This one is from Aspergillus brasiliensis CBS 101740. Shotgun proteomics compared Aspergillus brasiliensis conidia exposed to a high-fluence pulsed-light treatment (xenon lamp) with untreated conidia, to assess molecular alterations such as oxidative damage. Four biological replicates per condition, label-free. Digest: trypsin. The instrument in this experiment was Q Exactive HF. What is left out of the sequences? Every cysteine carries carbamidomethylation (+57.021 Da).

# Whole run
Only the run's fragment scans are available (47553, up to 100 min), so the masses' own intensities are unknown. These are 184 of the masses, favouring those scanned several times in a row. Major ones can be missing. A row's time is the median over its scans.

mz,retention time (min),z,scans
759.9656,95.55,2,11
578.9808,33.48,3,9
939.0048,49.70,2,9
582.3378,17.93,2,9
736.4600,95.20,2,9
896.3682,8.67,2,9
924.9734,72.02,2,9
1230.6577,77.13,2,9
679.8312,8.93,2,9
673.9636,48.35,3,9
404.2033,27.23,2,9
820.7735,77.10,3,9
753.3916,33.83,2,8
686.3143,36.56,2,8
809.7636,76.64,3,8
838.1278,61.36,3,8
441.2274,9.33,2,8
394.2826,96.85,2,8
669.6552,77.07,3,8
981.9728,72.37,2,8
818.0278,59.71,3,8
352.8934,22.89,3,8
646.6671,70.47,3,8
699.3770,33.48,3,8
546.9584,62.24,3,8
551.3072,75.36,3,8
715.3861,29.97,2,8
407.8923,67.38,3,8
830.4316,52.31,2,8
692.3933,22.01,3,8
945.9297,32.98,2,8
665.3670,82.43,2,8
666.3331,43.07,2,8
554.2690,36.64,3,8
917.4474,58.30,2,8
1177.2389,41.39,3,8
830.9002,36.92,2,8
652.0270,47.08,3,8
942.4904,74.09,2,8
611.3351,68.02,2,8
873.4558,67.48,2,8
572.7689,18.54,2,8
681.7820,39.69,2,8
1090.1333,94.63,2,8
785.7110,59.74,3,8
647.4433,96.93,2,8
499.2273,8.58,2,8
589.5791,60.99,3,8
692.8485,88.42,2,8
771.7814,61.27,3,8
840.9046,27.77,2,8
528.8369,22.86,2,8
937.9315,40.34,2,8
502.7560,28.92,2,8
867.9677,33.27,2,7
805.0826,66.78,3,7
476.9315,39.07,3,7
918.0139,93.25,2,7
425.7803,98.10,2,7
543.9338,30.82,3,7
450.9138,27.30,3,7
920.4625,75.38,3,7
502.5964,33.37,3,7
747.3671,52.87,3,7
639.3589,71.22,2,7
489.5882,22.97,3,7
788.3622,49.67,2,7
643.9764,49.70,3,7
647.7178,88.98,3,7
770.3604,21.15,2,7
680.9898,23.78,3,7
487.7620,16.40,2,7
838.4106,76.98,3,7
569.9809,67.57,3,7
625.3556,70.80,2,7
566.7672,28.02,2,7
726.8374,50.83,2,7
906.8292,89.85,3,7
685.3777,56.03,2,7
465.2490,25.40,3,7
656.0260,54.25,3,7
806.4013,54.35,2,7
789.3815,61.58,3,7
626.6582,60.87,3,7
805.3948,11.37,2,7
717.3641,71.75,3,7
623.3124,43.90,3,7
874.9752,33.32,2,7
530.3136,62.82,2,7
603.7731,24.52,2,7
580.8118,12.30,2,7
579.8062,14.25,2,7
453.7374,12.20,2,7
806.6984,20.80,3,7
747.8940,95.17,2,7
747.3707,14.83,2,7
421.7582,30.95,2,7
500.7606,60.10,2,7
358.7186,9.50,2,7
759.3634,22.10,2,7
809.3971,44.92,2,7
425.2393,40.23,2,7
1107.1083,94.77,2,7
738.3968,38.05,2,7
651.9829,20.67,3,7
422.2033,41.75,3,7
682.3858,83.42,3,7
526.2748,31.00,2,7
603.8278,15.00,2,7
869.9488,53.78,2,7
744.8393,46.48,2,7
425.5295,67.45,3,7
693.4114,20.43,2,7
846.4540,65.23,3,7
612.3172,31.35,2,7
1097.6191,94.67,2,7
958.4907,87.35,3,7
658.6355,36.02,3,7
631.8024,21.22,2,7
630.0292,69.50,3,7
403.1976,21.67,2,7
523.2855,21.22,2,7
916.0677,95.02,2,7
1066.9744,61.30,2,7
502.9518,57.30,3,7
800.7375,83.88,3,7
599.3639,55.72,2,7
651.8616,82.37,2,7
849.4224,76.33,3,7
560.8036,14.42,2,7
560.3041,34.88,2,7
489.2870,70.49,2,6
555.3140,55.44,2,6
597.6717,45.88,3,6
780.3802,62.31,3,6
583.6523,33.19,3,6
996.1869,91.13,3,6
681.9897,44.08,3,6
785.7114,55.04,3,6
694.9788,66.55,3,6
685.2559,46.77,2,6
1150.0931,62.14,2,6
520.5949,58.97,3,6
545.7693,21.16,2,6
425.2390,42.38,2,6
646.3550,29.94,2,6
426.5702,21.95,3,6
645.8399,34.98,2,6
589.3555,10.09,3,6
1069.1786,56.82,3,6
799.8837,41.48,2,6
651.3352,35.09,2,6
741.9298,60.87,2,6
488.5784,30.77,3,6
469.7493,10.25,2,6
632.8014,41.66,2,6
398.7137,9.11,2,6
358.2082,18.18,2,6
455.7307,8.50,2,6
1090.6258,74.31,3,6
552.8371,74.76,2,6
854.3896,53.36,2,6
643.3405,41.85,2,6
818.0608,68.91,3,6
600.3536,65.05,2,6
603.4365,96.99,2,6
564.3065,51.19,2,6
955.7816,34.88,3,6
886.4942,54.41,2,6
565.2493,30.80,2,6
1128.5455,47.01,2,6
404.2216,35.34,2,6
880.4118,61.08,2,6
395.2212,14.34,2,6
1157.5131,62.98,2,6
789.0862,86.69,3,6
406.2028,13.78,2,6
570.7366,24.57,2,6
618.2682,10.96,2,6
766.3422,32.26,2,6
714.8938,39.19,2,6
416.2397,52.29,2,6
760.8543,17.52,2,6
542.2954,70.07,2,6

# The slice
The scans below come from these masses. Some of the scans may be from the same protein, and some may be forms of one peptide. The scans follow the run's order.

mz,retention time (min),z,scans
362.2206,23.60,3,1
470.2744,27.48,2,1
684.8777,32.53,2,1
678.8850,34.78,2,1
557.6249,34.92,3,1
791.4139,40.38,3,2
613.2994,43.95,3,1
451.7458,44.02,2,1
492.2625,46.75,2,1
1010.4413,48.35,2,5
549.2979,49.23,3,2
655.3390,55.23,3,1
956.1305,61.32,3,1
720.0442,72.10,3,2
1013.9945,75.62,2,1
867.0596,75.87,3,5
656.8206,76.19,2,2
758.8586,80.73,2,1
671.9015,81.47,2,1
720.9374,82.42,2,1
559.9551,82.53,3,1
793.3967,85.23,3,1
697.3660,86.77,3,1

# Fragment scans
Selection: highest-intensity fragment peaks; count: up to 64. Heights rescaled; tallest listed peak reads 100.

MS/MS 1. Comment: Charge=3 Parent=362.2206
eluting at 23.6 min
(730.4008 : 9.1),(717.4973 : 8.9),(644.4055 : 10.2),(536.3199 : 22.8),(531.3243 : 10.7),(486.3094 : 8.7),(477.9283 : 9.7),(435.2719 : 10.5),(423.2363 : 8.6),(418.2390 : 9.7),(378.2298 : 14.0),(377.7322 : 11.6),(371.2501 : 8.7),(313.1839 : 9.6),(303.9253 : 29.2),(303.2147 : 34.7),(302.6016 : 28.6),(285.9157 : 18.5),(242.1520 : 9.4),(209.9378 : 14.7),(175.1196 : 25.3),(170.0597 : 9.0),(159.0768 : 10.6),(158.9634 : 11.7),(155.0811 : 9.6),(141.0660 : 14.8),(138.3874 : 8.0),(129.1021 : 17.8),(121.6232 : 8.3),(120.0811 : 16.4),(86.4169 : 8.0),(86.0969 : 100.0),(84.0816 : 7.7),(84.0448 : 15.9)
Fragment assignments: 175.1196 y_1 +R, 303.2147 y_2 +K, 418.2390 y_3 +D, 531.3243 y_4 +I, 644.4055 y_5 +L, 313.1839 b_3 +QAL, 377.7322 y_6-H2O 2+, 378.2298 y_6-NH3 2+, 423.2363 b_4-H2O, 536.3199 b_5-H2O, 84.0448 immonium Q-NH3, 84.0816 immonium K-NH3, 86.0969 immonium L/I
Candidate: QALQLIDKR
Estimated confidence: very strong

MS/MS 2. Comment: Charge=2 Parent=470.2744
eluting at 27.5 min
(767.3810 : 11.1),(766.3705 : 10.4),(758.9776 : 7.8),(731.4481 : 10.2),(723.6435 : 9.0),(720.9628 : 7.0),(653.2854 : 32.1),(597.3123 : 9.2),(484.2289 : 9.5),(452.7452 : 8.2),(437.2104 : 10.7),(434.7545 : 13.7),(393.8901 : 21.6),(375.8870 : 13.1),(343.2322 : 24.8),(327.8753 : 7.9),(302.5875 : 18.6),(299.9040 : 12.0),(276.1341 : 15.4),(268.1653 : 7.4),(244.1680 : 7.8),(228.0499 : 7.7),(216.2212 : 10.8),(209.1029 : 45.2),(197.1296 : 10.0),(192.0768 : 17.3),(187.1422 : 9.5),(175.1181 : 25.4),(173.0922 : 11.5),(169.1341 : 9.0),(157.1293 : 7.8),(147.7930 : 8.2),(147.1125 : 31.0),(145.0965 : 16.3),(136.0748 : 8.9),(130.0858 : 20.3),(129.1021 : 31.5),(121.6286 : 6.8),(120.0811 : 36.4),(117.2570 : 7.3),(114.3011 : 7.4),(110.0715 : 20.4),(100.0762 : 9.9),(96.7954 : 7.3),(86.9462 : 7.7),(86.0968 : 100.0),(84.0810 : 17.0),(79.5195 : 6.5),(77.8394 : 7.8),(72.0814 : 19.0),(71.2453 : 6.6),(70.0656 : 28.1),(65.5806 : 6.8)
Fragment assignments: 147.1125 y_1 +K, 343.2322 y_3 +PV, 731.4481 y_6 +FQL, 434.7545 y_7 2+ +H, 209.1029 b_2 +AH, 484.2289 b_4 +FQ, 597.3123 b_5 +L, 129.1021 y_1-H2O, 130.0858 y_1-NH3, 169.1341 int(PV-CO), 197.1296 int(PV), 276.1341 int(FQ), 70.0656 immonium P, 72.0814 immonium V, 84.0810 immonium K-NH3, 86.0968 immonium L/I, 110.0715 immonium H, 120.0811 immonium F
Candidate: AHFQLPVK
Estimated confidence: very strong

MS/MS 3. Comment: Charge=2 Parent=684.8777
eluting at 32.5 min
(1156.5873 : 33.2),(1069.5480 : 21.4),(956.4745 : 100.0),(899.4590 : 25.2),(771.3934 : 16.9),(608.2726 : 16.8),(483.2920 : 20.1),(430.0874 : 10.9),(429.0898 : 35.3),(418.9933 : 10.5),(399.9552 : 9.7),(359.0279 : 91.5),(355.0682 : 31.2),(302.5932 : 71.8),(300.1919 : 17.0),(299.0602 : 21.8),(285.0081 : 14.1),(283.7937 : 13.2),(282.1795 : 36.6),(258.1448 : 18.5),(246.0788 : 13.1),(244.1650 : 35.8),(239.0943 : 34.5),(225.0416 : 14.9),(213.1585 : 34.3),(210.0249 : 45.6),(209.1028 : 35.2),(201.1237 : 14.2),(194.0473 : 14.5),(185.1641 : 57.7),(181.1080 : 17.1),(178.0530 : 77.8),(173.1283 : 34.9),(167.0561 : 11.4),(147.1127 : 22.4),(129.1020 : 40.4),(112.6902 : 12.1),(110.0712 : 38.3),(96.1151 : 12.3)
Fragment assignments: 147.1127 y_1 +K, 244.1650 y_2 +P, 483.2920 y_5 +PAA, 771.3934 y_8 +SNS, 899.4590 y_10 +GA, 956.4745 y_11 +G, 1069.5480 y_12 +I, 1156.5873 y_13 +S, 213.1585 b_2 +VL, 300.1919 b_3 +S, 129.1020 y_1-H2O, 282.1795 b_3-H2O, 185.1641 a_2, 258.1448 int(SIG)
Candidate: VLSIGGASNSPAAPK
Estimated confidence: very strong

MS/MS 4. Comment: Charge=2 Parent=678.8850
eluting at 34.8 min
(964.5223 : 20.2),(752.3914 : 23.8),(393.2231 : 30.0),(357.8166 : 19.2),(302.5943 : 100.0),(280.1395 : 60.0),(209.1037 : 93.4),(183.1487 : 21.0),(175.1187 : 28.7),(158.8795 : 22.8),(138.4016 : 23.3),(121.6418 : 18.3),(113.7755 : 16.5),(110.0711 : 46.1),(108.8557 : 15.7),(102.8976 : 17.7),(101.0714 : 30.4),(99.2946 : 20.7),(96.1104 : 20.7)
Fragment assignments: 752.3914 y_7, 209.1037 b_2 +AH, 280.1395 b_3 +A, 393.2231 b_4 +L, 110.0711 immonium H
Candidate: AHALVIAGNIYSK
Estimated confidence: strong

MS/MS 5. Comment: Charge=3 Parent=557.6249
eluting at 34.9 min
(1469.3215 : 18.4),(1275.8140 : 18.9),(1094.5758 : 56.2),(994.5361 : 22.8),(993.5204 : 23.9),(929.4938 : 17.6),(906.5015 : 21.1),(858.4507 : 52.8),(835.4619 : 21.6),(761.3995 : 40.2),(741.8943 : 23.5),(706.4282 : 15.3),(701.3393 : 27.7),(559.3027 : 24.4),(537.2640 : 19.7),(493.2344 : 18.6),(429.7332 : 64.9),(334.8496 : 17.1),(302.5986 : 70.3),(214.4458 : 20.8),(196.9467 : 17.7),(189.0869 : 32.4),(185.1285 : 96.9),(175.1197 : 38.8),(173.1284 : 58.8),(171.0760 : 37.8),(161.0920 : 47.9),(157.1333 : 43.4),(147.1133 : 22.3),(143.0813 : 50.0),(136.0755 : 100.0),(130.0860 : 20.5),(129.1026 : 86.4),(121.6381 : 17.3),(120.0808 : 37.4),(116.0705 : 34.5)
Fragment assignments: 147.1133 y_1 +K, 706.4282 y_6, 835.4619 y_7 +E, 906.5015 y_8 +A, 993.5204 y_9 +S, 1094.5758 y_10 +T, 741.8943 y_14 2+, 189.0869 b_2 +ST, 129.1026 y_1-H2O, 130.0860 y_1-NH3, 171.0760 b_2-H2O, 161.0920 a_2, 120.0808 immonium F
Candidate: STTSSITSAEANFVKK
Estimated confidence: strong

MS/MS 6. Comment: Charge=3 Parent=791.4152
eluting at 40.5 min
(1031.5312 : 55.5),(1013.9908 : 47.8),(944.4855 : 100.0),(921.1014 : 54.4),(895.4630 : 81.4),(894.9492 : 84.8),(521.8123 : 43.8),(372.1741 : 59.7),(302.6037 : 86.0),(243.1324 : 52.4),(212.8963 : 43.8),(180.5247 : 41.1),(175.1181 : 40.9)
Fragment assignments: 175.1181 y_1 +R, 1031.5312 y_10, 894.9492 y_18 2+, 944.4855 y_19 2+ +V, 243.1324 b_2 +EL, 372.1741 b_3 +E
Candidate: ELEIVAVDEGGKTGEVVGTGEKR
Estimated confidence: strong

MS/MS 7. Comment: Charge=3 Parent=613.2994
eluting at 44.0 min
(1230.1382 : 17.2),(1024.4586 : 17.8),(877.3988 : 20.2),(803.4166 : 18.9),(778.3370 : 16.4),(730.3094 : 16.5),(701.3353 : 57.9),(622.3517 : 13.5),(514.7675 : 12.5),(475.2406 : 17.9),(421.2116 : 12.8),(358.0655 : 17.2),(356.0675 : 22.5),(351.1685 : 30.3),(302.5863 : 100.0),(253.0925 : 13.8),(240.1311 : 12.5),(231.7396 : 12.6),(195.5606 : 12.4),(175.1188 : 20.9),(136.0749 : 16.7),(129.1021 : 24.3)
Fragment assignments: 175.1188 y_1 +R, 475.2406 y_3 +YH, 701.3353 y_5 +PE, 351.1685 y_5 2+, 778.3370 b_8, 877.3988 b_9 +V, 1024.4586 b_10 +F, 136.0749 immonium Y
Candidate: KGEFSDGGVFLPEYHR
Estimated confidence: strong

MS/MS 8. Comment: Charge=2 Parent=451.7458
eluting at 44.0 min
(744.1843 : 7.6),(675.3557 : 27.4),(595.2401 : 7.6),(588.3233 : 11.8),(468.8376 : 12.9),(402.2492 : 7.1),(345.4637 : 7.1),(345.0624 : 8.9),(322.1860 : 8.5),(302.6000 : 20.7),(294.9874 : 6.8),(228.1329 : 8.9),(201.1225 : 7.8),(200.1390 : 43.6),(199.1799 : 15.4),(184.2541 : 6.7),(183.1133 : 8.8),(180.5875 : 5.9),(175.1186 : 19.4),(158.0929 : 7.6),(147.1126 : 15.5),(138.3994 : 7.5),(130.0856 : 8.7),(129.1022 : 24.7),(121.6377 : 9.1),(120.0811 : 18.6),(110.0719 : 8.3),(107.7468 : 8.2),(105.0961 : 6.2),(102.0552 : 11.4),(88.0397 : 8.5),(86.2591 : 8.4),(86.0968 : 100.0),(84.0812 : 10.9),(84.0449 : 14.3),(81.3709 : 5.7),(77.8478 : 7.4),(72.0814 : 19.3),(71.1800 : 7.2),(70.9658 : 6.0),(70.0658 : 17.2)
Fragment assignments: 175.1186 y_1 +R, 402.2492 y_3 +LN, 588.3233 y_4 +W, 675.3557 y_5 +S, 228.1329 b_2 +NL, 158.0929 y_1-NH3, 200.1390 a_2, 86.0968 immonium L/I
Candidate: NLSWLNR
Estimated confidence: weak

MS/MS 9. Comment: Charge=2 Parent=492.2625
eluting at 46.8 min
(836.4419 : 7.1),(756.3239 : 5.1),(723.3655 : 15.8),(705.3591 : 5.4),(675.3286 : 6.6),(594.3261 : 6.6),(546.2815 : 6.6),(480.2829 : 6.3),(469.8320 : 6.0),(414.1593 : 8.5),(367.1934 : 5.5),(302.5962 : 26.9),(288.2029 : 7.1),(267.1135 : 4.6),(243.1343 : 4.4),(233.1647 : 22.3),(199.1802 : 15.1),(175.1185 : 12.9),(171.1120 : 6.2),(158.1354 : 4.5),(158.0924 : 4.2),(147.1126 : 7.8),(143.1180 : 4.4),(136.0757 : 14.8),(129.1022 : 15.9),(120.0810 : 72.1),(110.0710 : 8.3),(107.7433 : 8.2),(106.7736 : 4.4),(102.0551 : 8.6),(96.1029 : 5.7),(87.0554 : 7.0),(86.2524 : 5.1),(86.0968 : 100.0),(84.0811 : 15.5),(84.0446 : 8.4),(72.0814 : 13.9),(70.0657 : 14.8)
Fragment assignments: 147.1126 y_1 +K, 367.1934 y_3 +GY, 480.2829 y_4 +L, 594.3261 y_5 +N, 723.3655 y_6 +E, 836.4419 y_7 +L, 129.1022 y_1-H2O, 705.3591 y_6-H2O, 233.1647 a_2, 143.1180 int(LG-CO), 171.1120 int(LG), 243.1343 int(LE), 84.0446 immonium E-H2O, 84.0811 immonium K-NH3, 86.0968 immonium L/I, 87.0554 immonium N, 102.0551 immonium E, 120.0810 immonium F, 136.0757 immonium Y
Candidate: FLENLGYK
Estimated confidence: very strong

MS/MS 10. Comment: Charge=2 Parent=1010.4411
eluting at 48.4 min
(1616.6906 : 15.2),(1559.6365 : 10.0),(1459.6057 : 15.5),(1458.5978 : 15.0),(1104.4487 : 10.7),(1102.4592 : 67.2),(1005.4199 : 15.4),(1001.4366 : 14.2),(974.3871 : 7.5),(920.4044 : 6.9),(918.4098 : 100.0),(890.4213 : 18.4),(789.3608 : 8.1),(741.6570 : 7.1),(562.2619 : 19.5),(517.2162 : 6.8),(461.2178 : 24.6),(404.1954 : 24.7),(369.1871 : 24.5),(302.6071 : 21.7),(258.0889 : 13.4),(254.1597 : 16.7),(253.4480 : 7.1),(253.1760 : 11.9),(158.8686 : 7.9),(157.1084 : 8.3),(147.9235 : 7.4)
Fragment assignments: nothing assigned
Candidate: no reliable match

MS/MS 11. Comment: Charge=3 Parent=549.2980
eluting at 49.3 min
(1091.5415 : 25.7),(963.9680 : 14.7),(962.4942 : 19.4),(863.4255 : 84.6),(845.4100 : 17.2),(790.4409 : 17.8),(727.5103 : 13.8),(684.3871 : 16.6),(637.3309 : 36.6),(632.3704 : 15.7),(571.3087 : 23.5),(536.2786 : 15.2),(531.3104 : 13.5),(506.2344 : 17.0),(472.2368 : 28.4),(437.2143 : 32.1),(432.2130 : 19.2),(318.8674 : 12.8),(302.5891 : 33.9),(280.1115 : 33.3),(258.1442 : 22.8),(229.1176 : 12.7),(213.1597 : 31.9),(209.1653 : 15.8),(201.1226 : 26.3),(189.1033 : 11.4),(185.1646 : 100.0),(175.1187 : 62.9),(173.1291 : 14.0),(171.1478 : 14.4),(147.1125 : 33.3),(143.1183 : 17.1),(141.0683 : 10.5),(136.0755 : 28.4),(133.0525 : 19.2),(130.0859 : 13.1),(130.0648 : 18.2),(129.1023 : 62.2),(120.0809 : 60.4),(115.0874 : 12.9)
Fragment assignments: 175.1187 y_1 +R, 437.2143 y_3 +FD, 536.2786 y_4 +V, 637.3309 y_5 +T, 863.4255 y_7 +PE, 432.2130 y_7 2+, 962.4942 y_8 +V, 1091.5415 y_9 +E, 213.1597 b_2 +LV, 684.3871 b_6, 845.4100 y_7-H2O, 185.1646 a_2, 173.1291 int(TV-CO), 201.1226 int(TV), 229.1176 int(EV), 258.1442 int(KE), 472.2368 int(VDKE), 120.0809 immonium F
Candidate: LVVDKEVPETVFDR
Estimated confidence: very strong

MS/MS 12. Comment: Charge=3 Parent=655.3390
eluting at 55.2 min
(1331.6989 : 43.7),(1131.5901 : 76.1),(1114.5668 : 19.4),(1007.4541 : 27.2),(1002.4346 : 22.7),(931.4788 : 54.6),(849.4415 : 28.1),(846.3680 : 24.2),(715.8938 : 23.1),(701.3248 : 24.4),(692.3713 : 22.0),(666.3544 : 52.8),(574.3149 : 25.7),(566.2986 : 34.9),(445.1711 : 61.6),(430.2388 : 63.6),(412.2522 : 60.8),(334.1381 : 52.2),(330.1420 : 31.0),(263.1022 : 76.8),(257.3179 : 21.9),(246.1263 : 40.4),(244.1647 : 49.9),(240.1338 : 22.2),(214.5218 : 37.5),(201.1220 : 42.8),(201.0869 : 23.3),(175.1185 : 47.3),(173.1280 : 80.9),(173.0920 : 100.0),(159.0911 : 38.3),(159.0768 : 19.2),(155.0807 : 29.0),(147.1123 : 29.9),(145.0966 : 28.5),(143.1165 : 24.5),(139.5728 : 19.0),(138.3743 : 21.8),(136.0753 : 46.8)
Fragment assignments: 147.1123 y_1 +K, 574.3149 y_5, 931.4788 y_8 +NDK, 1131.5901 y_10 +SI, 566.2986 y_10 2+, 1331.6989 y_12 +SI, 666.3544 y_12 2+, 715.8938 y_13 2+ +V, 201.0869 b_2 +EA, 201.1220 y_2-NH3, 1114.5668 y_10-NH3, 330.1420 b_3-H2O, 445.1711 b_4-H2O, 173.0920 a_2, 334.1381 int(AFD)
Candidate: EAFDAVSISINDKELNAK
Estimated confidence: strong

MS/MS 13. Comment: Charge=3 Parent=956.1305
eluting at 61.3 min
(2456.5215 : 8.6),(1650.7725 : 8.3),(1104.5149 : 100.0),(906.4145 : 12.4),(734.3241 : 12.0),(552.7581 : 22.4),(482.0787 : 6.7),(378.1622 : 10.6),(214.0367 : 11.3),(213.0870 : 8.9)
Fragment assignments: 734.3241 y_6, 906.4145 y_8 +AT, 1104.5149 y_10 +PT, 552.7581 y_10 2+
Candidate: TKVEIAALYGETEDEIPTATCGDQVR
Estimated confidence: weak

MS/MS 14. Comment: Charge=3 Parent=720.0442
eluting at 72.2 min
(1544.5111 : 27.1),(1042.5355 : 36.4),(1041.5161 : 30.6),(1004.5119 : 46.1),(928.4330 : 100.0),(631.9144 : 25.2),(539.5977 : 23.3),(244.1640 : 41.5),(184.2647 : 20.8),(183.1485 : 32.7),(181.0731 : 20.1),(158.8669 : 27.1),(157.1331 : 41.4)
Fragment assignments: 244.1640 y_2 +PK, 1004.5119 y_9, 928.4330 b_8, 1041.5161 b_9 +I
Candidate: LRGVEEEDILPGFVLCSPK
Estimated confidence: weak

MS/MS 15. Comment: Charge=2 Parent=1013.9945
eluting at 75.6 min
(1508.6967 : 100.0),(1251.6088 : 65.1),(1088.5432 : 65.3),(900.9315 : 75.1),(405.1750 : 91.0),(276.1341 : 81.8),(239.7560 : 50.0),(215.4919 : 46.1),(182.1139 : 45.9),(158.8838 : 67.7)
Fragment assignments: 1088.5432 y_9, 1251.6088 y_10 +Y, 1508.6967 y_13 +GEA, 276.1341 b_2 +FQ, 405.1750 b_3 +E
Candidate: FQEIGEAYQVLSDEELR selected as M+1
Estimated confidence: strong

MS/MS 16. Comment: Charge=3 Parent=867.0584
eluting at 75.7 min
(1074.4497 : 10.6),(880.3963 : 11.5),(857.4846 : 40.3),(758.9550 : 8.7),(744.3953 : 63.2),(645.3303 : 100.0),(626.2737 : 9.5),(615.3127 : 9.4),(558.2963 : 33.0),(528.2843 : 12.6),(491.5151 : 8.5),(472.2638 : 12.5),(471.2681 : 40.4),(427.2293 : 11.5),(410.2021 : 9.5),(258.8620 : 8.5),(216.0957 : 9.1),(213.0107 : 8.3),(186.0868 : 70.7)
Fragment assignments: nothing assigned
Candidate: none found

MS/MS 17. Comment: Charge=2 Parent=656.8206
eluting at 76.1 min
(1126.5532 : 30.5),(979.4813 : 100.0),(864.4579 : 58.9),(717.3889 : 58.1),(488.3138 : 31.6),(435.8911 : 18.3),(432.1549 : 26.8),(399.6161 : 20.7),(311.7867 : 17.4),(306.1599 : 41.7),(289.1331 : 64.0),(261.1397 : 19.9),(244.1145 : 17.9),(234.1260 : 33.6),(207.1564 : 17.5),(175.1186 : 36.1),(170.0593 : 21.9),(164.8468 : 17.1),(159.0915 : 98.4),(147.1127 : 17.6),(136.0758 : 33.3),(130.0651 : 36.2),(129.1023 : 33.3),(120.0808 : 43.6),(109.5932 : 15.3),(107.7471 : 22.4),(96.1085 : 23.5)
Fragment assignments: 175.1186 y_1 +R, 488.3138 y_4 +TIV, 717.3889 y_7 +GGD, 864.4579 y_8 +F, 979.4813 y_9 +D, 1126.5532 y_10 +F, 306.1599 a_2, 120.0808 immonium F, 159.0915 immonium W
Candidate: WFDFGGDTIVR
Estimated confidence: very strong

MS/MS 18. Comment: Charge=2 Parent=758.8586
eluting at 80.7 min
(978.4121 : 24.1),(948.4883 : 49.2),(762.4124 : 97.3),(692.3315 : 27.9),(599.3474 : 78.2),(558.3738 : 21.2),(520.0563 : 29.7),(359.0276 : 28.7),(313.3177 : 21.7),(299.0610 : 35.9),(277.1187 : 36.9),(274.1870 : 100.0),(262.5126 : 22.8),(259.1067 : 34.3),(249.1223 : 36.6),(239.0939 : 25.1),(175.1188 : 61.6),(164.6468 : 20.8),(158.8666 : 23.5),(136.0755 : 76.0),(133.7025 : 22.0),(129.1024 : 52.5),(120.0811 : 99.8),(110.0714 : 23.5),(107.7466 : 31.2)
Fragment assignments: 175.1188 y_1 +R, 274.1870 y_2 +V, 599.3474 y_5 +PLD, 762.4124 y_6 +Y, 948.4883 y_7 +W, 277.1187 b_2 +EF, 259.1067 b_2-H2O, 249.1223 a_2, 120.0811 immonium F, 136.0755 immonium Y
Candidate: EFEYWYPLDVR
Estimated confidence: very strong

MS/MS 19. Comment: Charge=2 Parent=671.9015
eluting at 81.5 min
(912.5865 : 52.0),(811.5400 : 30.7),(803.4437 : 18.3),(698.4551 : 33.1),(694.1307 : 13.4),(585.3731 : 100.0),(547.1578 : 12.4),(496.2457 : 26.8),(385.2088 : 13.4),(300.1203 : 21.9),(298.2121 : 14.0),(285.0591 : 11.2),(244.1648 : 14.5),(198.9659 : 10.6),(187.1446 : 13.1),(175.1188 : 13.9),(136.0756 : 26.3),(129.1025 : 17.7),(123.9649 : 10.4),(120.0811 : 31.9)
Fragment assignments: 175.1188 y_1 +R, 585.3731 y_5, 698.4551 y_6 +I, 811.5400 y_7 +L, 912.5865 y_8 +T, 300.1203 b_3-H2O
Candidate: ESTLTLIPLLSR
Estimated confidence: strong

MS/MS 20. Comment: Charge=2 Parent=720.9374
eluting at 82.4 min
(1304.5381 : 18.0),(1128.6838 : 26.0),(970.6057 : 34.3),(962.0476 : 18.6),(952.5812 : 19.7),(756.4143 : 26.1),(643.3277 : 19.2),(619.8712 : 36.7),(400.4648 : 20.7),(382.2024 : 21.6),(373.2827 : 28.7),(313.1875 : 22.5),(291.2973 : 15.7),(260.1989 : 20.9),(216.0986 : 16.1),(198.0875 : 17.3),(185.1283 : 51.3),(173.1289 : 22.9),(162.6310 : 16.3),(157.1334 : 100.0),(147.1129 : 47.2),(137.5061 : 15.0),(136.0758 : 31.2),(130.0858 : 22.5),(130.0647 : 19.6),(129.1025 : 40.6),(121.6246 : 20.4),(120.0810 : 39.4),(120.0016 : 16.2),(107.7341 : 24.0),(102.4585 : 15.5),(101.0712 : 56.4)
Fragment assignments: 147.1129 y_1 +K, 260.1989 y_2 +I, 373.2827 y_3 +L, 970.6057 y_8, 1128.6838 y_10 +SA, 185.1283 b_2 +AI, 313.1875 b_3 +Q, 129.1025 y_1-H2O, 130.0858 y_1-NH3, 619.8712 y_11-H2O 2+, 382.2024 b_4-H2O, 157.1334 a_2, 198.0875 int(QS-H2O), 216.0986 int(QS), 101.0712 immonium Q
Candidate: AIQSAEELLLLIK
Estimated confidence: very strong

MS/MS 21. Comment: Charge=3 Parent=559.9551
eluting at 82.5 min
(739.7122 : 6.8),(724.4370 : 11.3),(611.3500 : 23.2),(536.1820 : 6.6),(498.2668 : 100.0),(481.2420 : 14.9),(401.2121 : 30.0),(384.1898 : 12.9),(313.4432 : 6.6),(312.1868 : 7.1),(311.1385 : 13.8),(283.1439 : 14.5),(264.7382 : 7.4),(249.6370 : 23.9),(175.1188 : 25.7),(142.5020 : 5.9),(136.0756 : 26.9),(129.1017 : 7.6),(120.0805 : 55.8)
Fragment assignments: nothing assigned
Candidate: no confident match

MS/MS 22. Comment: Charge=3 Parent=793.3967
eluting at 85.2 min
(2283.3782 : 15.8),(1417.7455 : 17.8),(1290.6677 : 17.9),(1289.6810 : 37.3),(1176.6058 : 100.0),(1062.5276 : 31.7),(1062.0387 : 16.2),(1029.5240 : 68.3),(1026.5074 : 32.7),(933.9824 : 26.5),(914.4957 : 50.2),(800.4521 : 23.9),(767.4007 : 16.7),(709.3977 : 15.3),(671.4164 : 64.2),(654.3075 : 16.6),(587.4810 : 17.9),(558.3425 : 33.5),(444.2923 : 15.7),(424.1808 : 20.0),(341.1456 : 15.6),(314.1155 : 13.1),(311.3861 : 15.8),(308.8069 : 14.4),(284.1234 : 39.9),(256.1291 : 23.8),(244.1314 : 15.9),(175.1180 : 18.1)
Fragment assignments: 175.1180 y_1 +R, 444.2923 y_4 +GLV, 558.3425 y_5 +N, 671.4164 y_6 +L, 800.4521 y_7 +E, 914.4957 y_8 +N, 1029.5240 y_9 +D, 1176.6058 y_10 +F, 1289.6810 y_11 +L, 709.3977 y_12 2+ +K, 1026.5074 y_17 2+, 1062.0387 y_18 2+ +A, 256.1291 b_3 +TGP, 424.1808 b_5-H2O, 284.1234 int(PAD), 341.1456 int(GPAD)
Candidate: TGPADAFWDKLFDNELNGLVR
Estimated confidence: very strong

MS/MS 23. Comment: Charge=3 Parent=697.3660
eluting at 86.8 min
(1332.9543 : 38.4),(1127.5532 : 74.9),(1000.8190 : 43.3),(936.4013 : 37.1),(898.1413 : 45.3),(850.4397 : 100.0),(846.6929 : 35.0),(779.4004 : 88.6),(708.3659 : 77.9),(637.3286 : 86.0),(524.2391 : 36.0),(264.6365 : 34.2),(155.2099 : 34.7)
Fragment assignments: 524.2391 y_4, 637.3286 y_5 +L, 708.3659 y_6 +A, 779.4004 y_7 +A, 850.4397 y_8 +A, 1127.5532 b_10
Candidate: FPEVPEVSLELAAALDYAR
Estimated confidence: strong

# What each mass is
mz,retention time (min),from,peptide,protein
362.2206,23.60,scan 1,QALQLIDKR,Cytoskeleton organization protein (A0A1L9UI29)
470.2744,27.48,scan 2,AHFQLPVK,Elongation factor 1-alpha (A0A1L9V1J5)
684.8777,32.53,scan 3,VLSIGGASNSPAAPK,Elongation factor 1-alpha (A0A1L9V1J5)
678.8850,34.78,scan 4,AHALVIAGNIYSK,J domain-containing protein (A0A1L9U7T2)
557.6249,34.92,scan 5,STTSSITSAEANFVKK,leucine--tRNA ligase (A0A1L9UNT7)
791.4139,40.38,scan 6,ELEIVAVDEGGKTGEVVGTGEKR,leucine--tRNA ligase (A0A1L9UNT7)
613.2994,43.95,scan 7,KGEFSDGGVFLPEYHR,SEY1
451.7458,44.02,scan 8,NLSWLNR (uncertain),"leucine--tRNA ligase (A0A1L9UNT7), if the peptide is right"
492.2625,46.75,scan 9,FLENLGYK,Elongation factor 1-alpha (A0A1L9V1J5)
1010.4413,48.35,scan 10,unassigned,-
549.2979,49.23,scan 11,LVVDKEVPETVFDR,leucine--tRNA ligase (A0A1L9UNT7)
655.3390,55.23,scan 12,EAFDAVSISINDKELNAK,leucine--tRNA ligase (A0A1L9UNT7)
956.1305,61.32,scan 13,TKVEIAALYGETEDEIPTATCGDQVR (uncertain),"Elongation factor 1-alpha (A0A1L9V1J5), if the peptide is right"
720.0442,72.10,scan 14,LRGVEEEDILPGFVLCSPK (uncertain),"Elongation factor 1-alpha (A0A1L9V1J5), if the peptide is right"
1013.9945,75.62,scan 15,FQEIGEAYQVLSDEELR selected as M+1,J domain-containing protein (A0A1L9U7T2)
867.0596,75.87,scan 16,unassigned,-
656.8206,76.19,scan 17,WFDFGGDTIVR,L-type lectin-like domain-containing protein (A0A1L9UXJ8)
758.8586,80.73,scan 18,EFEYWYPLDVR,leucine--tRNA ligase (A0A1L9UNT7)
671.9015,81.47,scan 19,ESTLTLIPLLSR,SEY1
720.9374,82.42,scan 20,AIQSAEELLLLIK,Cytoskeleton organization protein (A0A1L9UI29)
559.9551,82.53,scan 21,unassigned,-
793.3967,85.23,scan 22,TGPADAFWDKLFDNELNGLVR,leucine--tRNA ligase (A0A1L9UNT7)
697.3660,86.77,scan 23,FPEVPEVSLELAAALDYAR,leucine--tRNA ligase (A0A1L9UNT7)

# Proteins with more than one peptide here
- Scans 1 and 20: 2 peptides of Cytoskeleton organization protein (ASPBRDRAFT_55940, A0A1L9UI29). These scans cover residues 26-34 and 205-217 of its 943 residues.
- Scans 2, 3 and 9: 3 peptides of Elongation factor 1-alpha (ASPBRDRAFT_191107, A0A1L9V1J5). These scans cover residues 144-158, 347-354 and 455-462 of its 722 residues. Scans 13 and 14 may belong here too.
- Scans 4 and 15: 2 peptides of J domain-containing protein (ASPBRDRAFT_78409, A0A1L9U7T2). These scans cover residues 48-64 and 416-428 of its 475 residues.
- Scans 5, 6, 11, 12, 18, 22 and 23: 7 peptides of leucine--tRNA ligase (ASPBRDRAFT_120956, A0A1L9UNT7). These scans cover residues 710-720, 832-852, 935-969, 1007-1024, 1045-1058 and 1083-1105 of its 1126 residues. Scan 8 may belong here too.
- Scans 7 and 19: 2 peptides of GB1/RHD3-type G domain-containing protein (SEY1, A0A1L9UQ48). These scans cover residues 274-289 and 646-657 of its 858 residues.